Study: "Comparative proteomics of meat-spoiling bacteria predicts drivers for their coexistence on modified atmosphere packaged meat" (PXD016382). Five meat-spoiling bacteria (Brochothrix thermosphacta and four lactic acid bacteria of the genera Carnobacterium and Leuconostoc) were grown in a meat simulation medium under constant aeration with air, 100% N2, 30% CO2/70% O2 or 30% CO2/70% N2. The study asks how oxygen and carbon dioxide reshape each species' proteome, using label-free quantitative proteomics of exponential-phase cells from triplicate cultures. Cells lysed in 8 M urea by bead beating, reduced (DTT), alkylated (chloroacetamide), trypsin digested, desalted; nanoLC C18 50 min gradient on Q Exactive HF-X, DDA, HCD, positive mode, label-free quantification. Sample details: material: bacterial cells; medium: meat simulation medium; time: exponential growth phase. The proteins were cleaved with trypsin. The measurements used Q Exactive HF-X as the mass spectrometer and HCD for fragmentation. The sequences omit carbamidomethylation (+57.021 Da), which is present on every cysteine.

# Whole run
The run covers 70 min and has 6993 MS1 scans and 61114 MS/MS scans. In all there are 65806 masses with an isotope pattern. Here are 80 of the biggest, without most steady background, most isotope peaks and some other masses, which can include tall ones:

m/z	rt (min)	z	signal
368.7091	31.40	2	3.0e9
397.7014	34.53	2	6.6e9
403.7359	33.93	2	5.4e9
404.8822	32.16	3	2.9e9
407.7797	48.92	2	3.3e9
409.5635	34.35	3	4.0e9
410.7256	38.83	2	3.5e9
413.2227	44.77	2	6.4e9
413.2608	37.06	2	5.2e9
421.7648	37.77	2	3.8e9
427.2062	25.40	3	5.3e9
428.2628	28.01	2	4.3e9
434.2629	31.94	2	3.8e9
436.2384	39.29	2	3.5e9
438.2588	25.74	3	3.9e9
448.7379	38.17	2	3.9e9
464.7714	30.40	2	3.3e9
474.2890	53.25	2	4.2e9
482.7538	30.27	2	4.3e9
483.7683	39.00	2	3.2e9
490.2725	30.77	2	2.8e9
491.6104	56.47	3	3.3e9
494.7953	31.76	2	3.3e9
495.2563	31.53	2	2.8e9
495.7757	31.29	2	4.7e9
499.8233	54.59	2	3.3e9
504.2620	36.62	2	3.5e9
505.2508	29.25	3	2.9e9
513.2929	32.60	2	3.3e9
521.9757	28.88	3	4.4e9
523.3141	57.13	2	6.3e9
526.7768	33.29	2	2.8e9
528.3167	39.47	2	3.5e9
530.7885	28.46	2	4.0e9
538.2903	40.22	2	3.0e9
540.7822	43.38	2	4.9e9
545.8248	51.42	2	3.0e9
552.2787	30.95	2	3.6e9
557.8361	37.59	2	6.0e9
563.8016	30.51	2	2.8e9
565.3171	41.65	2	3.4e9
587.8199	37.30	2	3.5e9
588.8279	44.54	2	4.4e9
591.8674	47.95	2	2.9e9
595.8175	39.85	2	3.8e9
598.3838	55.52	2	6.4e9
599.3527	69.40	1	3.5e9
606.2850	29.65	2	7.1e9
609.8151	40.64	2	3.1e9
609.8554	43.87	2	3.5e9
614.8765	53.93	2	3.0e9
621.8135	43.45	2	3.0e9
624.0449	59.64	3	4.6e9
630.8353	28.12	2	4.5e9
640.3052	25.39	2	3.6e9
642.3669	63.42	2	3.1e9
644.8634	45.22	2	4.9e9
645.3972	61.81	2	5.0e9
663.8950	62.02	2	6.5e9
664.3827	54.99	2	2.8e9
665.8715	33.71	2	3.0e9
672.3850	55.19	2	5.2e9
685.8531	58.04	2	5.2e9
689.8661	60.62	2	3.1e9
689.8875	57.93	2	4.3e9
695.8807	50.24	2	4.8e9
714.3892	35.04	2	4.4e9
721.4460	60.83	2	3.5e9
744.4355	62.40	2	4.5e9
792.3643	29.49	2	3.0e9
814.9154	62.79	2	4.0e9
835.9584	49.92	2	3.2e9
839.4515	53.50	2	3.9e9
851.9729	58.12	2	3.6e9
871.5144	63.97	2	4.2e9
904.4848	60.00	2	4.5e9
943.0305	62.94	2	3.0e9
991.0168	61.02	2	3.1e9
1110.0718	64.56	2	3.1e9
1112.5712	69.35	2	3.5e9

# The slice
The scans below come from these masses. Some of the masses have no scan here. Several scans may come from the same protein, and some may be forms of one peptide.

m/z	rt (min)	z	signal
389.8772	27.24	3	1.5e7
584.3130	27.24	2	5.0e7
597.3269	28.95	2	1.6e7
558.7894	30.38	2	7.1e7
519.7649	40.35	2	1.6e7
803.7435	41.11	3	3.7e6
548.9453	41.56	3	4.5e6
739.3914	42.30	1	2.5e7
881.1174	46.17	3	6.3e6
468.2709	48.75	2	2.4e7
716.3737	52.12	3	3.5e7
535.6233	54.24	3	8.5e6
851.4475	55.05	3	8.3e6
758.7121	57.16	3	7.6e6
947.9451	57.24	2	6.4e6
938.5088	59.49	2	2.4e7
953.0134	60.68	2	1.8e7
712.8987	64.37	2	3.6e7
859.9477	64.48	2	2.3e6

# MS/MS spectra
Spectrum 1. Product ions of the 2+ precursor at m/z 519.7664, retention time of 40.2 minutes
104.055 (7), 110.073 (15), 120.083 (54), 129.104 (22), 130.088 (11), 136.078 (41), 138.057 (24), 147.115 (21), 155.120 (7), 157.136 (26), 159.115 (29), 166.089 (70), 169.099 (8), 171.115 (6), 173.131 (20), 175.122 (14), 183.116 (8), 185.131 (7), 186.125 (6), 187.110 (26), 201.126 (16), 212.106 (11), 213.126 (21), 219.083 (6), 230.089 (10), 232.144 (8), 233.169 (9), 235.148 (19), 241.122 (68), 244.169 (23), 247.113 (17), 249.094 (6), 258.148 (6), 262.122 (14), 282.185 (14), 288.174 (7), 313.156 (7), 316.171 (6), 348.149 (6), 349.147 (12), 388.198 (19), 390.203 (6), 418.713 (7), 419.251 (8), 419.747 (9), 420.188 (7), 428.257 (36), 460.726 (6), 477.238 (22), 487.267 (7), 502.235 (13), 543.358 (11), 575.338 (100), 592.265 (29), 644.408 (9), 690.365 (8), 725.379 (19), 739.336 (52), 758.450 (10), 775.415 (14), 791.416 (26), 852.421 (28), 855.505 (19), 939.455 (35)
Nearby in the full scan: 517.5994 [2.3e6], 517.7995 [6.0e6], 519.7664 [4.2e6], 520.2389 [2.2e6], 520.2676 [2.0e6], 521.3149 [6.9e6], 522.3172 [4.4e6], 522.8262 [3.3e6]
First choice: VSLFDSNEK
P(correct): 99%
Peak labels:
120.083 → imm(F)
739.336 → y6+
939.455 → y8+
592.265 → y5+
159.115 → a2+
852.421 → y7+
187.110 → b2+
129.104 → y1-H2O+
477.238 → y4+
147.115 → y1+
282.185 → b3-H2O+
130.088 → y1-NH3+
169.099 → b2-H2O+
258.148 → y2-H2O+
390.203 → y3+

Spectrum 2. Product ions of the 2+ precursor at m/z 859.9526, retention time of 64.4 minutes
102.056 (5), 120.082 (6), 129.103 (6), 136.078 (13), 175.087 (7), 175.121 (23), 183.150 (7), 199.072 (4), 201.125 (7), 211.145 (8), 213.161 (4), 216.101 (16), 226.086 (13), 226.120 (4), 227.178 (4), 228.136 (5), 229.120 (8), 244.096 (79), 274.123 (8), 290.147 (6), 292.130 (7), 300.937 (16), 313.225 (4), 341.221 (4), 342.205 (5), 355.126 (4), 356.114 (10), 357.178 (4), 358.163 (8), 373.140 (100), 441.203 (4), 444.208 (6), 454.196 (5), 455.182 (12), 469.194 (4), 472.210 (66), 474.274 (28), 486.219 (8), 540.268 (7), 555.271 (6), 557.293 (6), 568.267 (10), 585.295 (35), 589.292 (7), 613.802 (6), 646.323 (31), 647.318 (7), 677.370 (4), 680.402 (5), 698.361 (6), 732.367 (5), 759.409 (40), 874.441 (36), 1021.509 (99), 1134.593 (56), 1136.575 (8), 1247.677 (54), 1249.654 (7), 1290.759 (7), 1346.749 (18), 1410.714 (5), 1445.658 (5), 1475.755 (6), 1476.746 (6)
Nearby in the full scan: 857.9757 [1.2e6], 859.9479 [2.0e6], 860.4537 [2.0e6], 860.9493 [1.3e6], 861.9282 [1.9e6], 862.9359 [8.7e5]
First choice: NEEVLIFDIGDALDR
P(correct): 90%
Peak labels:
373.140 → b3+
1021.509 → y9+
244.096 → b2+
472.210 → b4+
1134.593 → y10+
1247.677 → y11+
759.409 → y7+
874.441 → y8+
585.295 → b5+
646.323 → y6+
474.274 → y4+
175.121 → y1+
1346.749 → y12+
216.101 → a2+
226.086 → b2-H2O+
455.182 → b4-NH3+
568.267 → b5-NH3+
356.114 → b3-NH3+
358.163 → EEV internal
229.120 → EV internal
201.125 → EV-CO internal
290.147 → y2+
120.082 → imm(F)
454.196 → b4-H2O+
342.205 → EVL internal
102.056 → imm(E)
213.161 → VL internal
355.126 → b3-H2O+
227.178 → LI internal

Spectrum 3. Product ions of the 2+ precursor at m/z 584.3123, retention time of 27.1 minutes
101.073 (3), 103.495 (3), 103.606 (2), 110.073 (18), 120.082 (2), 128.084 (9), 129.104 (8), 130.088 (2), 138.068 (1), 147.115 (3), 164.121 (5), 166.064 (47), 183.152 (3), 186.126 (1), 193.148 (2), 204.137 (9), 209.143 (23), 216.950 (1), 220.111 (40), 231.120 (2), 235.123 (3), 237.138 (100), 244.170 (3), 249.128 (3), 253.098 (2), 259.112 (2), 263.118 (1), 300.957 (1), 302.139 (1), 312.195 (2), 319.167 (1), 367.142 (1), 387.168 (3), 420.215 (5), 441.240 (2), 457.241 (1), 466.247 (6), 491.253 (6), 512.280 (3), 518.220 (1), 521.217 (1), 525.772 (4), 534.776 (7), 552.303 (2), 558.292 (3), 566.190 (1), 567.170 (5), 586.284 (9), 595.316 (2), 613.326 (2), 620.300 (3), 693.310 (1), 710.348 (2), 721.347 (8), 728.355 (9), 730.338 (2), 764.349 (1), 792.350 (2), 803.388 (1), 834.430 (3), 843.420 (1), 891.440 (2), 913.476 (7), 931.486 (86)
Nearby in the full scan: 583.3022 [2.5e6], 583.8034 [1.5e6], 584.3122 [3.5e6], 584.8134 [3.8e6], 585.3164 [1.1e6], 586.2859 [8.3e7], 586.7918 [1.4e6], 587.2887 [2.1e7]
First choice: VHPLTEATDGK
P(correct): 99%
Peak labels:
237.138 → b2+
931.486 → y9+
209.143 → a2+
110.073 → imm(H)
204.137 → y2+
129.104 → y1-H2O+
721.347 → y7+
534.776 → y10++
913.476 → y9-H2O+
491.253 → y5+
466.247 → y9++
420.215 → y4+
525.772 → y10-H2O++
512.280 → PLTEA internal
834.430 → y8+
620.300 → y6+
235.123 → HP internal
147.115 → y1+
441.240 → PLTE internal
312.195 → PLT internal
613.326 → PLTEAT internal
130.088 → y1-NH3+
319.167 → y3+
457.241 → y9-H2O++
186.126 → y2-H2O+
302.139 → y3-NH3+

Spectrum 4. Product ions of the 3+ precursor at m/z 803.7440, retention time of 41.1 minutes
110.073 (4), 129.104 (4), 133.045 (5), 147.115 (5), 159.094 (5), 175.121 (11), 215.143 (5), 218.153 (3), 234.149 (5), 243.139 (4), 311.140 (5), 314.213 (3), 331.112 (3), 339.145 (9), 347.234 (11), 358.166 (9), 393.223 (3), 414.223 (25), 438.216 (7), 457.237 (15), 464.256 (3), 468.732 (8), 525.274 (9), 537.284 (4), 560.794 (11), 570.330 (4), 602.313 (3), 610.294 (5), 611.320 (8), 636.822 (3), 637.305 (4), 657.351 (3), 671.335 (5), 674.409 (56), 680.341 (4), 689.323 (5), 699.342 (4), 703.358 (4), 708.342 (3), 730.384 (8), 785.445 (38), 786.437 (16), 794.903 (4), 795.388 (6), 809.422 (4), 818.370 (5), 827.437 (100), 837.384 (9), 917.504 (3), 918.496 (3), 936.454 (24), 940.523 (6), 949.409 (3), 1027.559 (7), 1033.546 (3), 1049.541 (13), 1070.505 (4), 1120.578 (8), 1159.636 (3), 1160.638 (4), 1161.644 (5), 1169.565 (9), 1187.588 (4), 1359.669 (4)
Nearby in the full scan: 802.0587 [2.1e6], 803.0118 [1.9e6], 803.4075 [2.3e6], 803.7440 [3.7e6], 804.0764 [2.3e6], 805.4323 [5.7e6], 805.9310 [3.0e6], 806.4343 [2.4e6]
First choice: IQHEEAEVIATCSLPPTANEAK isolated at M+1
P(correct): 99%
Peak labels:
827.437 → y8+
414.223 → y8++
936.454 → b8+
1049.541 → b9+
560.794 → b10++
837.384 → b7+
525.274 → b9++
611.320 → b11++
468.732 → b8++
730.384 → y7+
1120.578 → b10+
1027.559 → y10+
940.523 → y9+
133.045 → imm(C(cam))
610.294 → PPTANE internal
671.335 → y13-H2O++
147.115 → y1+
680.341 → y13++
1187.588 → y11+
809.422 → y8-H2O+
110.073 → imm(H)
637.305 → b5+
129.104 → y1-H2O+
1359.669 → y13+
218.153 → y2+
602.313 → b11-H2O++
708.342 → b6+

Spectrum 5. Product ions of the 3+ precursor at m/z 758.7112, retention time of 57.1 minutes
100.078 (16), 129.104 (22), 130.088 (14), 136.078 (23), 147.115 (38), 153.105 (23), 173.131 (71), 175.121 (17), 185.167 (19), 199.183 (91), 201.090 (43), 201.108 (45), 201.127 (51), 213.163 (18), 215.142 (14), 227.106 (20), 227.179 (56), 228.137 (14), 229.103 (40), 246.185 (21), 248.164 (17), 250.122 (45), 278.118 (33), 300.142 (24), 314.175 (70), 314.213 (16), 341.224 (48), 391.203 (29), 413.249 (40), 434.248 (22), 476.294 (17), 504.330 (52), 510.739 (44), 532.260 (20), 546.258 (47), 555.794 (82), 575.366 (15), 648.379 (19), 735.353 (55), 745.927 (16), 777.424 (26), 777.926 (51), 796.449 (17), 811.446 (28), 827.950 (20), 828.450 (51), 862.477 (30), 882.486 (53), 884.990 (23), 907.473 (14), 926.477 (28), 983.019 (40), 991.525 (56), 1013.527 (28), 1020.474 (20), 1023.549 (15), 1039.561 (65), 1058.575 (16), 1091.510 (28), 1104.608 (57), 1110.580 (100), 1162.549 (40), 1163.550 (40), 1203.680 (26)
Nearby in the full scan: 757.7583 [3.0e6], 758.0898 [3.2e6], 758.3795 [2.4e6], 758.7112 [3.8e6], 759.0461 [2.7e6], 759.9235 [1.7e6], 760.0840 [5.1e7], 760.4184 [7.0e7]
First choice: not identified

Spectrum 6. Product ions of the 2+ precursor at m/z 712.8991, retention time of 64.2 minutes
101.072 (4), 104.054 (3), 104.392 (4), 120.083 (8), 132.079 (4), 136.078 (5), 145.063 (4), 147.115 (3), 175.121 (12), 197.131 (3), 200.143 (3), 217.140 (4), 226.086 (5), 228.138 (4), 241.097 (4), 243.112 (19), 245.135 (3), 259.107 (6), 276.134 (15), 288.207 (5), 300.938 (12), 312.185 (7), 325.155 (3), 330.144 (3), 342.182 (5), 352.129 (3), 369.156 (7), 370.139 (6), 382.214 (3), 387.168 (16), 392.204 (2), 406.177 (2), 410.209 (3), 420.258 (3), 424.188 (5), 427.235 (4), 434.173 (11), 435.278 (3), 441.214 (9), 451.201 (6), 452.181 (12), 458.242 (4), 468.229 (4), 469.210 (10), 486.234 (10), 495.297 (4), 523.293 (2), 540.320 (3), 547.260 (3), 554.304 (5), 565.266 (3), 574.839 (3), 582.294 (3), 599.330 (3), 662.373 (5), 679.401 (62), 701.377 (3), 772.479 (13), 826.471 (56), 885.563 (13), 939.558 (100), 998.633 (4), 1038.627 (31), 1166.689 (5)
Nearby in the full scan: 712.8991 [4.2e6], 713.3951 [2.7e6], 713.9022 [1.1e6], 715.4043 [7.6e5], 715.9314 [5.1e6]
First choice: GSNQVLFPFFIR
P(correct): 99%
Peak labels:
939.558 → y7+
679.401 → y5+
826.471 → y6+
1038.627 → y8+
243.112 → NQ internal
387.168 → b4+
175.121 → y1+
469.210 → b5-NH3+
486.234 → b5+
120.083 → imm(F)
369.156 → b4-H2O+
370.139 → b4-NH3+
259.107 → b3+
1166.689 → y9+
288.207 → y2+
662.373 → y5-NH3+
342.182 → NQV internal
145.063 → b2+
101.072 → imm(Q)
228.138 → QV internal
458.242 → a5+
468.229 → b5-H2O+
241.097 → b3-H2O+
435.278 → y3+
582.294 → b6-NH3+
200.143 → QV-CO internal
330.144 → SNQ internal
392.204 → FPF internal

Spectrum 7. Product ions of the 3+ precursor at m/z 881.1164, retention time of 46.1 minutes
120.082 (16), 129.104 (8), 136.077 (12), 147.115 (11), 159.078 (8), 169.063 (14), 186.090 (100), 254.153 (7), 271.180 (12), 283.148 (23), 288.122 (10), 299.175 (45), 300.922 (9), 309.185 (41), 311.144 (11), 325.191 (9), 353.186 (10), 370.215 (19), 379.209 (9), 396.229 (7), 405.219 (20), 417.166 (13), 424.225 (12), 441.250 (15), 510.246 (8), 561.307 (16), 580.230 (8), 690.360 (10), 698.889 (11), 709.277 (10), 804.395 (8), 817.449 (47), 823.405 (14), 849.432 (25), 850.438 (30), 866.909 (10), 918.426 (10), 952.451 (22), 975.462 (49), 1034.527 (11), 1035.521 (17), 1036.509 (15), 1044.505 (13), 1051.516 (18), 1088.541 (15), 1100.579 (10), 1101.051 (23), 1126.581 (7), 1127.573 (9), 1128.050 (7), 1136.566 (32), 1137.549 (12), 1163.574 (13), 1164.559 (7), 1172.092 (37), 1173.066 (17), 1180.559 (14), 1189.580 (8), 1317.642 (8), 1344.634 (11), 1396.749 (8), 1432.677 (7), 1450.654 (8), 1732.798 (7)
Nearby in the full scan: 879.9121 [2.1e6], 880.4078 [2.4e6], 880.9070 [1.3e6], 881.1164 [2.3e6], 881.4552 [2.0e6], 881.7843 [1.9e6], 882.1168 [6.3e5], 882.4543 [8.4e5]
First choice: ANIAALNQIHYDGATIGNNEGVGNSK
P(correct): 99%
Peak labels:
186.090 → b2+
975.462 → y10+
299.175 → b3+
1172.092 → y23++
1136.566 → y22++
1101.051 → y21++
405.219 → y4+
370.215 → b4+
561.307 → y6+
1088.541 → y11+
441.250 → b5+
169.063 → b2-NH3+
1044.505 → y20++
1163.574 → y23-NH3++
136.077 → imm(Y)
271.180 → a3+
424.225 → b5-NH3+
147.115 → y1+
918.426 → y9+
353.186 → b4-NH3+
690.360 → y7+
866.909 → y17++
1127.573 → y22-H2O++
804.395 → y8+
1189.580 → y12+
129.104 → y1-H2O+
1317.642 → y14+
1432.677 → y15+
1732.798 → y17+
1128.050 → y22-NH3++
Probably mixed in: TGEEYEVEADDYLAR [z=2] - b2+ 159.078, b3+ 288.122, b4+ 417.166, b5+ 580.230, b6+ 709.277, y7+ 823.405, y8+ 952.451, y9+ 1051.516, y10+ 1180.559

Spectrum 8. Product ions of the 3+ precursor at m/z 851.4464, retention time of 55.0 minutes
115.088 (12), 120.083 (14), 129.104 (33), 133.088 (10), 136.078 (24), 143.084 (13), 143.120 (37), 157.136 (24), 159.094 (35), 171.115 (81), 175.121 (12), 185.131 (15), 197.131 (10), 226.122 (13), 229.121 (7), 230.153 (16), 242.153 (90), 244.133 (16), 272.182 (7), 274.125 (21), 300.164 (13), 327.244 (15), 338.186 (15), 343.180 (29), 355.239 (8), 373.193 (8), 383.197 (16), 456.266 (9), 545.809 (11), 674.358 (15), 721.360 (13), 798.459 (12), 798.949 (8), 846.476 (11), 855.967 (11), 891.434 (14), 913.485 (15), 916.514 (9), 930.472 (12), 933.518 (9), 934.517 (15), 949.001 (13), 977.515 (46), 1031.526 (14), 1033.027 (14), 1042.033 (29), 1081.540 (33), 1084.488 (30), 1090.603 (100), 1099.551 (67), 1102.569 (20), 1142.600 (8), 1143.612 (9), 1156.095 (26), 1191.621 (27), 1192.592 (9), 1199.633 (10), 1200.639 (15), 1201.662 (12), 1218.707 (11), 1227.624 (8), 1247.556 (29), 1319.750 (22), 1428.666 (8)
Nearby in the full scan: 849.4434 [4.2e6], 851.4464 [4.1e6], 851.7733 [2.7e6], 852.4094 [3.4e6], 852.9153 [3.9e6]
First choice: VAALDEGADDYITKPFGTSELLAR
P(correct): 99%
Peak labels:
1090.603 → y10+
242.153 → b3+
171.115 → b2+
1099.551 → y20++
977.515 → y18++
143.120 → a2+
1042.033 → y19++
1191.621 → y22++
1156.095 → y21++
136.078 → imm(Y)
157.136 → AL-CO internal
1319.750 → y12+
230.153 → TK internal
327.244 → a4+
913.485 → y16++
185.131 → AL internal
1033.027 → y19-H2O++
120.083 → imm(F)
143.084 → AA internal
949.001 → y17++
115.088 → AA-CO internal
1201.662 → y11-NH3+
798.459 → y14++
175.121 → y1+
1218.707 → y11+
855.967 → y15++
846.476 → y8+
545.809 → y10++
355.239 → b4+
229.121 → LD internal
Probably mixed in: GVWLYGTDMAGVDYR [z=2] - y2+ 338.186, b3+ 343.180, b4+ 456.266, y10+ 1084.488, y11+ 1247.556

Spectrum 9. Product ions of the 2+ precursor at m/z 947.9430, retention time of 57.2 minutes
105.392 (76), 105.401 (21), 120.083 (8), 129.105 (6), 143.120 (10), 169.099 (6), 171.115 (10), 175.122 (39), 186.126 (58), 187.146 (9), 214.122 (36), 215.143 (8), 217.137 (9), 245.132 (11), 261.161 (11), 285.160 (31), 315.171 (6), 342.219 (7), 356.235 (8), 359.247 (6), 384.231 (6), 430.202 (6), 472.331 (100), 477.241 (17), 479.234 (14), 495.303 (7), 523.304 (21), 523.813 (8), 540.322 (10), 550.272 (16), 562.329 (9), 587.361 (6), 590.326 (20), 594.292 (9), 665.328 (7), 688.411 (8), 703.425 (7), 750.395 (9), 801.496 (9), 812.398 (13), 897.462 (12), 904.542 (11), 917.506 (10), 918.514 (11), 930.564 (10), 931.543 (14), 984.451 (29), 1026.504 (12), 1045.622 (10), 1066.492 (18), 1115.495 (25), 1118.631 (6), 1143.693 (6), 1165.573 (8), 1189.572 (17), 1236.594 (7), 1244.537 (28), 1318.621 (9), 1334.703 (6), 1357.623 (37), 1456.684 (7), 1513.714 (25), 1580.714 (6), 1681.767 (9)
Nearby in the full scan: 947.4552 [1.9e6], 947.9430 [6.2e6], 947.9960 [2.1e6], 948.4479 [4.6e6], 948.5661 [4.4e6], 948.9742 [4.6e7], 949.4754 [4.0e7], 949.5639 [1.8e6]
First choice: NVTDFEYEFSIASMNK
P(correct): 99%
Peak labels:
186.126 → a2+
214.122 → b2+
477.241 → EFSI internal
1189.572 → y10+
550.272 → y5+
479.234 → y4+
1026.504 → y9+
897.462 → y8+
261.161 → y2+
1318.621 → y11+
750.395 → y7+
1681.767 → y14+
120.083 → imm(F)
129.105 → y1-H2O+
430.202 → b4+
315.171 → b3+
1580.714 → y13+

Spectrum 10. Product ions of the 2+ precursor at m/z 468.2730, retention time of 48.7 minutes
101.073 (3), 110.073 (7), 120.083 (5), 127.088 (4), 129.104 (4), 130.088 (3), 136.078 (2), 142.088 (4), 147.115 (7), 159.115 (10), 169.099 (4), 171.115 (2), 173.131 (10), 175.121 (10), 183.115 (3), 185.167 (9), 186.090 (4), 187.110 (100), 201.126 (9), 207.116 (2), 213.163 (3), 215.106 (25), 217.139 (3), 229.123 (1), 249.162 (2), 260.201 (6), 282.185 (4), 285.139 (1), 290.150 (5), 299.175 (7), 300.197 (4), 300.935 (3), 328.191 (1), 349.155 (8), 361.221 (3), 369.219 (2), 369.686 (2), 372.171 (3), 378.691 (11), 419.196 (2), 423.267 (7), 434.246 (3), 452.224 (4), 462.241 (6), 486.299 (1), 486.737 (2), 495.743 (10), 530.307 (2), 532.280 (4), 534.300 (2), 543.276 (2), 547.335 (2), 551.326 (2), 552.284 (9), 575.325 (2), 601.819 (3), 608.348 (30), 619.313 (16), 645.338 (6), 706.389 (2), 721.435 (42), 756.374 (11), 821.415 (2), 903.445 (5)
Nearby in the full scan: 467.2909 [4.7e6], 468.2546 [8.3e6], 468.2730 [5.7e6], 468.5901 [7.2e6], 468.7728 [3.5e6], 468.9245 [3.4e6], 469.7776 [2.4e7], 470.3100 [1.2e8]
First choice: DVLGQYLK
P(correct): 90%
Peak labels:
187.110 → a2+
721.435 → y6+
608.348 → y5+
215.106 → b2+
185.167 → VL-CO internal
349.155 → GQY internal
299.175 → LGQ internal
147.115 → y1+
423.267 → y3+
462.241 → LGQY internal
260.201 → y2+
129.104 → y1-H2O+
186.090 → GQ internal
300.197 → a3+
213.163 → VL internal
361.221 → y6++
101.073 → imm(Q)
130.088 → y1-NH3+
551.326 → y4+
136.078 → imm(Y)
534.300 → y4-NH3+
171.115 → LG internal
328.191 → b3+
Probably mixed in: ISVISFHSLEDR [z=3] - y1+ 175.121, b2+ 201.126, y2+ 290.150, y3+ 419.196, y4+ 532.280, y5+ 619.313, y6+ 756.374, y7+ 903.445

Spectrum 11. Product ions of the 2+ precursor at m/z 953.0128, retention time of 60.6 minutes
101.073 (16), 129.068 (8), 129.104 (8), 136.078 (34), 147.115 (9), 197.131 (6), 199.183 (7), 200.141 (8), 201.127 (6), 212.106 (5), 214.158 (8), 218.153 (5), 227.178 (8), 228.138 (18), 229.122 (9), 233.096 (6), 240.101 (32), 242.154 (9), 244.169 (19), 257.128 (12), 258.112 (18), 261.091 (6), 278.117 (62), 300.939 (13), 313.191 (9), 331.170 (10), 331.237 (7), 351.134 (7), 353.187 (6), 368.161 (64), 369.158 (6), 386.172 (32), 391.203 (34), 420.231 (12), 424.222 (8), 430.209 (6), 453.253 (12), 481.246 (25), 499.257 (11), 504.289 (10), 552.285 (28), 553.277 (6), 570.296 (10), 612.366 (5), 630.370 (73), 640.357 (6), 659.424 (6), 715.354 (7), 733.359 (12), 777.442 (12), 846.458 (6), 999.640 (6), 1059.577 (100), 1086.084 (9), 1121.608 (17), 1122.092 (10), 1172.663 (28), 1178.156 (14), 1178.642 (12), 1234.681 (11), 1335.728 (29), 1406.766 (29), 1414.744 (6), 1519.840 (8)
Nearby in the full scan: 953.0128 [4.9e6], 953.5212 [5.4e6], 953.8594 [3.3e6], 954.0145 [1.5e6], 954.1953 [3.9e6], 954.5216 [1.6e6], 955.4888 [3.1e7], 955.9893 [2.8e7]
First choice: EQQIAYLPNAFPISWK
P(correct): 99%
Peak labels:
1059.577 → y9+
630.370 → y5+
368.161 → b3-H2O+
136.078 → imm(Y)
386.172 → b3+
240.101 → b2-H2O+
1406.766 → y12+
1335.728 → y11+
552.285 → b5-H2O+
1172.663 → y10+
481.246 → b4-H2O+
258.112 → b2+
101.073 → imm(Q)
777.442 → y6+
257.128 → QQ internal
733.359 → b6+
420.231 → y3+
499.257 → b4+
570.296 → b5+
313.191 → QIA internal
147.115 → y1+
242.154 → QI internal
129.104 → y1-H2O+
1519.840 → y13+
214.158 → QI-CO internal
715.354 → b6-H2O+
201.127 → IS internal
640.357 → PNAFPI internal
212.106 → PN internal

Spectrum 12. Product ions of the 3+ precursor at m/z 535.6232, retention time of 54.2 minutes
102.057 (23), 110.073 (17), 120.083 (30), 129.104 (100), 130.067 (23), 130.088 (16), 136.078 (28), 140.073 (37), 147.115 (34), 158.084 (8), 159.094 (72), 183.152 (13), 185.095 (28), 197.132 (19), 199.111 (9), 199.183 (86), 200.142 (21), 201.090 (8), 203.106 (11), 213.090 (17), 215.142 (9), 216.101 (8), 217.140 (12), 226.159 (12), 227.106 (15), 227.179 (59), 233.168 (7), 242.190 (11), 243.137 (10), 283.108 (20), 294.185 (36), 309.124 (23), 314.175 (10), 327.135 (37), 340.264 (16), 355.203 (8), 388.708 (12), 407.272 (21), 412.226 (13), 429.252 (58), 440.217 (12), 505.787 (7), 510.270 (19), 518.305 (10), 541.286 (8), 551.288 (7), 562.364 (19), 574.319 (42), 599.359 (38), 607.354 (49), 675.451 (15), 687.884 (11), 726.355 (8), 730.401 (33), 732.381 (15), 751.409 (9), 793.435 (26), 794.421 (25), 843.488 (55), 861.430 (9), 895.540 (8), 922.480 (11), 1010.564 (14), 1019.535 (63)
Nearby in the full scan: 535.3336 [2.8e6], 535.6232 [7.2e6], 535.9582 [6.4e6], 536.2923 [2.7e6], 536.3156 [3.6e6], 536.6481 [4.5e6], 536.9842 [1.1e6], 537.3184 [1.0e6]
First choice: ETNLKPEWAELFK
P(correct): 99%
Peak labels:
129.104 → y1-H2O+
159.094 → imm(W)
1019.535 → y8+
607.354 → y5+
574.319 → y9++
327.135 → b3-H2O+
294.185 → y2+
147.115 → y1+
120.083 → imm(F)
793.435 → y6+
794.421 → b7-H2O+
102.057 → a1+
407.272 → y3+
510.270 → y8++
213.090 → b2-H2O+
130.088 → y1-NH3+
388.708 → y6-NH3++
440.217 → b4-H2O+
922.480 → y7+
687.884 → y11++
203.106 → a2+
314.175 → AEL internal
518.305 → y4-H2O+
355.203 → KPE internal
726.355 → PEWAEL internal
541.286 → KPEW internal
Probably mixed in: QIELIDGYLSSLKK [z=3] - y5+ 562.364, y6+ 675.451, y8+ 895.540, y9+ 1010.564

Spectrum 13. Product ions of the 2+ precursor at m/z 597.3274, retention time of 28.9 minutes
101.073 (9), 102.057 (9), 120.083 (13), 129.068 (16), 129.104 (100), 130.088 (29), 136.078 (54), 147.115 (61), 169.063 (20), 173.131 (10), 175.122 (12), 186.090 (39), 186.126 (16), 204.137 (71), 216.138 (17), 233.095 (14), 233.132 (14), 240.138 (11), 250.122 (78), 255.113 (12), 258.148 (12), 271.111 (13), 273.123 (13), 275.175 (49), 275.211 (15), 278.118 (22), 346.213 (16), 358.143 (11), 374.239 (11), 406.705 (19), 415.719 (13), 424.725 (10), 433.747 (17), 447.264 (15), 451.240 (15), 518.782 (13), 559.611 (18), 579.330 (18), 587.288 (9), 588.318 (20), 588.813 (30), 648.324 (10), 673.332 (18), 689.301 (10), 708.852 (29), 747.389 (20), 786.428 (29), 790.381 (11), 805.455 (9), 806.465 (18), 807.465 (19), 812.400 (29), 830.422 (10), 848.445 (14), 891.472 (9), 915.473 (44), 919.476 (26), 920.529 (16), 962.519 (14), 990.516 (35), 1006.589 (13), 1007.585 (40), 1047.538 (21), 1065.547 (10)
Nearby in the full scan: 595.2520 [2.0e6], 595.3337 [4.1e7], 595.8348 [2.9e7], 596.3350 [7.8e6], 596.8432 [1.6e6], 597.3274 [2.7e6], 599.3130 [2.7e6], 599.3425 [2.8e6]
First choice: NRETFVTAAGK
P(correct): 90%
Peak labels:
129.104 → y1-H2O+
204.137 → y2+
147.115 → y1+
275.175 → y3+
990.516 → b9+
588.813 → precursor-NH3++
130.088 → y1-NH3+
919.476 → b8+
1047.538 → b10+
747.389 → b6+
588.318 → precursor-H2O++
186.126 → y2-H2O+
346.213 → y4+
451.240 → b8-H2O++
447.264 → y5+
962.519 → a9+
848.445 → b7+
415.719 → b7-H2O++
120.083 → imm(F)
258.148 → y3-NH3+
830.422 → b7-H2O+
424.725 → b7++
648.324 → b5+
102.057 → imm(E)

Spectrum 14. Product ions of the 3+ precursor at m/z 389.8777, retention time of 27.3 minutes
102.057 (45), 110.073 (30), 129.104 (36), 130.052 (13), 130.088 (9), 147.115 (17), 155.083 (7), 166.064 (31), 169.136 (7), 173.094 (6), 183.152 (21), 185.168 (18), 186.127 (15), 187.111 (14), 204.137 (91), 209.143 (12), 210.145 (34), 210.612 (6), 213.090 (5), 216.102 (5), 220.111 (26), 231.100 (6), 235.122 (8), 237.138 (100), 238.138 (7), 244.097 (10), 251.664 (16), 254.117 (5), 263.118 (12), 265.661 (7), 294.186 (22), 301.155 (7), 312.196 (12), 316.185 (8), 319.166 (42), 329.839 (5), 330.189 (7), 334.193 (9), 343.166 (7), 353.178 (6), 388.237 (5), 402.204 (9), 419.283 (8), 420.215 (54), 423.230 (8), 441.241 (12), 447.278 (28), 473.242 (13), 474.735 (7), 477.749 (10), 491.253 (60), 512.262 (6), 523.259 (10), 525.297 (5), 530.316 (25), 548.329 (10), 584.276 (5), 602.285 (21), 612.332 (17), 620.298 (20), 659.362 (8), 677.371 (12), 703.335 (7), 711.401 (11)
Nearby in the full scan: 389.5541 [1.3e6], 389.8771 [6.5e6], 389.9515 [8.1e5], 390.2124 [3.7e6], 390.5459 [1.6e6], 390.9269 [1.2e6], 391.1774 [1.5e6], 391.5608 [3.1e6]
Same neutral mass as scan 3, in a different charge state and at about the same time. Shared peaks include scan 3's b2+, y1+, y2+, y3+, y4+, y5+ and y6+.
First choice: VHPLTEATDGK
P(correct): 99%
Peak labels:
237.138 → b2+
204.137 → y2+
491.253 → y5+
420.215 → y4+
102.057 → imm(E)
319.166 → y3+
129.104 → y1-H2O+
110.073 → imm(H)
447.278 → b4+
530.316 → b5-H2O+
294.186 → PLT-H2O internal
602.285 → y6-H2O+
620.298 → y6+
147.115 → y1+
186.127 → y2-H2O+
187.111 → y2-NH3+
473.242 → y5-H2O+
209.143 → a2+
312.196 → PLT internal
677.371 → b6+
441.241 → PLTE internal
548.329 → b5+
402.204 → y4-H2O+
130.088 → y1-NH3+
334.193 → b3+
419.283 → a4+
316.185 → b3-H2O+
235.122 → HP internal
659.362 → b6-H2O+
265.661 → b5-H2O++
301.155 → y3-H2O+
155.083 → AT-H2O internal
703.335 → y7-H2O+
231.100 → TE internal
210.612 → y4++
173.094 → AT internal
213.090 → TE-H2O internal
Probably mixed in: IVNEVSHVNR [z=3] - y3+ 388.237, y4+ 525.297, y5+ 612.332, y6+ 711.401

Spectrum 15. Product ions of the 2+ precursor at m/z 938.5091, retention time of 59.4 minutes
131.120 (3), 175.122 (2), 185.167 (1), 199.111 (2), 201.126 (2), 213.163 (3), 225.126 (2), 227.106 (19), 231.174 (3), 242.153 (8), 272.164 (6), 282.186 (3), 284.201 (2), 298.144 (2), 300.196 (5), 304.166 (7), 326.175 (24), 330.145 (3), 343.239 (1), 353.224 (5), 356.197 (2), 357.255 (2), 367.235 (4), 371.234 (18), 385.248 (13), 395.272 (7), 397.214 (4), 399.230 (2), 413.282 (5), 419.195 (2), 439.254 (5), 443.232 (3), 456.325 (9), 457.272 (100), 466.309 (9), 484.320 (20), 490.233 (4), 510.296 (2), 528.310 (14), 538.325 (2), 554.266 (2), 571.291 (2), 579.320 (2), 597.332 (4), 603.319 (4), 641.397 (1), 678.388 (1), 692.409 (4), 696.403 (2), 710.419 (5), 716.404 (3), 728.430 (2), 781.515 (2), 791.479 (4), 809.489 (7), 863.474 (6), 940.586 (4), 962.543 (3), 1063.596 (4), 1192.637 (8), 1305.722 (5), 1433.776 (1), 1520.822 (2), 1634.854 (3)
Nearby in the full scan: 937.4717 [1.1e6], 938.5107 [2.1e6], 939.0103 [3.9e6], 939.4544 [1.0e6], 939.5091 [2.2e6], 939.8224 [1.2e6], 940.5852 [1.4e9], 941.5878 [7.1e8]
First choice: LQNSQIETVFLLADER
P(correct): 99%
Peak labels:
1192.637 → y10+
242.153 → b2+
304.166 → y2+
863.474 → y7+
1305.722 → y11+
1063.596 → y9+
490.233 → y4+
603.319 → y5+
1634.854 → y14+
716.404 → y6+
443.232 → b4+
962.543 → y8+
356.197 → b3+
225.126 → b2-NH3+
419.195 → y3+
554.266 → b5-NH3+
1520.822 → y13+
175.122 → y1+
571.291 → b5+
1433.776 → y12+

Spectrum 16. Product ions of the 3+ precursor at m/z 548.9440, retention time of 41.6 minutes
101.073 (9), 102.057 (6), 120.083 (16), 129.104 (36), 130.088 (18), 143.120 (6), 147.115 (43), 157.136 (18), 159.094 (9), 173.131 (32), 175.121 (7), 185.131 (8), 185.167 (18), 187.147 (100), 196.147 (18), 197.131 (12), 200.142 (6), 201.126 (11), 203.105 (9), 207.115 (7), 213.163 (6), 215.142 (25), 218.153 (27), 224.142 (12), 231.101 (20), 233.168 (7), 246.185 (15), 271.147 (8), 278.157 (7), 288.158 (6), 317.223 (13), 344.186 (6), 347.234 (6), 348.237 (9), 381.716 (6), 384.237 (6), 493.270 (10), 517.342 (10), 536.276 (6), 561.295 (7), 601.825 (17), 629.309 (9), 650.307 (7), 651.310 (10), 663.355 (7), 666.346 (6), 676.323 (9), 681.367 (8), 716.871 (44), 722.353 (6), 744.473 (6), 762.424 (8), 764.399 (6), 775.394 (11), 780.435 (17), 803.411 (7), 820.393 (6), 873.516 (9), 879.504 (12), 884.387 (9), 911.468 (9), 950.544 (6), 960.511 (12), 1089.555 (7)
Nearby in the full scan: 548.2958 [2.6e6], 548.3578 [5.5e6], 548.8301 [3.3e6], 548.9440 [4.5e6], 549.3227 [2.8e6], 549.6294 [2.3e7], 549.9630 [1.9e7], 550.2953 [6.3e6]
First choice: SIWGPYHGDNQTLR isolated at M+1
P(correct): 55%
Peak labels:
173.131 → a2+
201.126 → b2+
101.073 → imm(Q)
159.094 → imm(W)
629.309 → y11++
803.411 → y7+
175.121 → y1+
722.353 → y12++

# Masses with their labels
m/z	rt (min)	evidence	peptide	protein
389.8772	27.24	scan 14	VHPLTEATDGK	Multifunctional 2',3'-cyclic-nucleotide 2'-phosphodiesterase/5'-nucleotidase/3'-nucleotidase (A0A7Z8G507)
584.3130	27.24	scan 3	VHPLTEATDGK	Multifunctional 2',3'-cyclic-nucleotide 2'-phosphodiesterase/5'-nucleotidase/3'-nucleotidase (A0A7Z8G507)
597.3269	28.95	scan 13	NRETFVTAAGK	Multifunctional 2',3'-cyclic-nucleotide 2'-phosphodiesterase/5'-nucleotidase/3'-nucleotidase (A0A7Z8G507)
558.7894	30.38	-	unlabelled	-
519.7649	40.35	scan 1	VSLFDSNEK	coaD
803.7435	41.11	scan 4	IQHEEAEVIATCSLPPTANEAK isolated at M+1	Multifunctional 2',3'-cyclic-nucleotide 2'-phosphodiesterase/5'-nucleotidase/3'-nucleotidase (A0A7Z8G507)
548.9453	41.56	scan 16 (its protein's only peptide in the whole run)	SIWGPYHGDNQTLR isolated at M+1 (uncertain)	DNA-binding response regulator (A0A2R7ZQL4), if the peptide is right (rests on one peptide)
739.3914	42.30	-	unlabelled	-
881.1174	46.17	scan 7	ANIAALNQIHYDGATIGNNEGVGNSK	Multifunctional 2',3'-cyclic-nucleotide 2'-phosphodiesterase/5'-nucleotidase/3'-nucleotidase (A0A7Z8G507)
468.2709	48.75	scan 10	DVLGQYLK	Multifunctional 2',3'-cyclic-nucleotide 2'-phosphodiesterase/5'-nucleotidase/3'-nucleotidase (A0A7Z8G507)
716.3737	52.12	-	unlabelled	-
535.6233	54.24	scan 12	ETNLKPEWAELFK	Multifunctional 2',3'-cyclic-nucleotide 2'-phosphodiesterase/5'-nucleotidase/3'-nucleotidase (A0A7Z8G507)
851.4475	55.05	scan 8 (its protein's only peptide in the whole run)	VAALDEGADDYITKPFGTSELLAR	DNA-binding response regulator (A0A2R7ZQL4) (rests on one peptide)
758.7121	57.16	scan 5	unlabelled	-
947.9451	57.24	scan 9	NVTDFEYEFSIASMNK	coaD
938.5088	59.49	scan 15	LQNSQIETVFLLADER	coaD
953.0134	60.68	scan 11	EQQIAYLPNAFPISWK	Multifunctional 2',3'-cyclic-nucleotide 2'-phosphodiesterase/5'-nucleotidase/3'-nucleotidase (A0A7Z8G507)
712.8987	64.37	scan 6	GSNQVLFPFFIR	Multifunctional 2',3'-cyclic-nucleotide 2'-phosphodiesterase/5'-nucleotidase/3'-nucleotidase (A0A7Z8G507)
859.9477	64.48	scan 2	NEEVLIFDIGDALDR	Multifunctional 2',3'-cyclic-nucleotide 2'-phosphodiesterase/5'-nucleotidase/3'-nucleotidase (A0A7Z8G507)

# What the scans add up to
- Scans 1, 9 and 15: 3 peptides of Phosphopantetheine adenylyltransferase (coaD, A0A7Z8G4T3). These scans cover residues 43-51 and 93-124 of its 161 residues.
- Scans 2, 3, 4, 6, 7, 10, 11, 12, 13 and 14: 9 peptides of Multifunctional 2',3'-cyclic-nucleotide 2'-phosphodiesterase/5'-nucleotidase/3'-nucleotidase (CKN69_05335, A0A7Z8G507). These scans cover residues 37-88, 111-123, 213-223, 240-261, 276-291 and 434-453 of its 459 residues.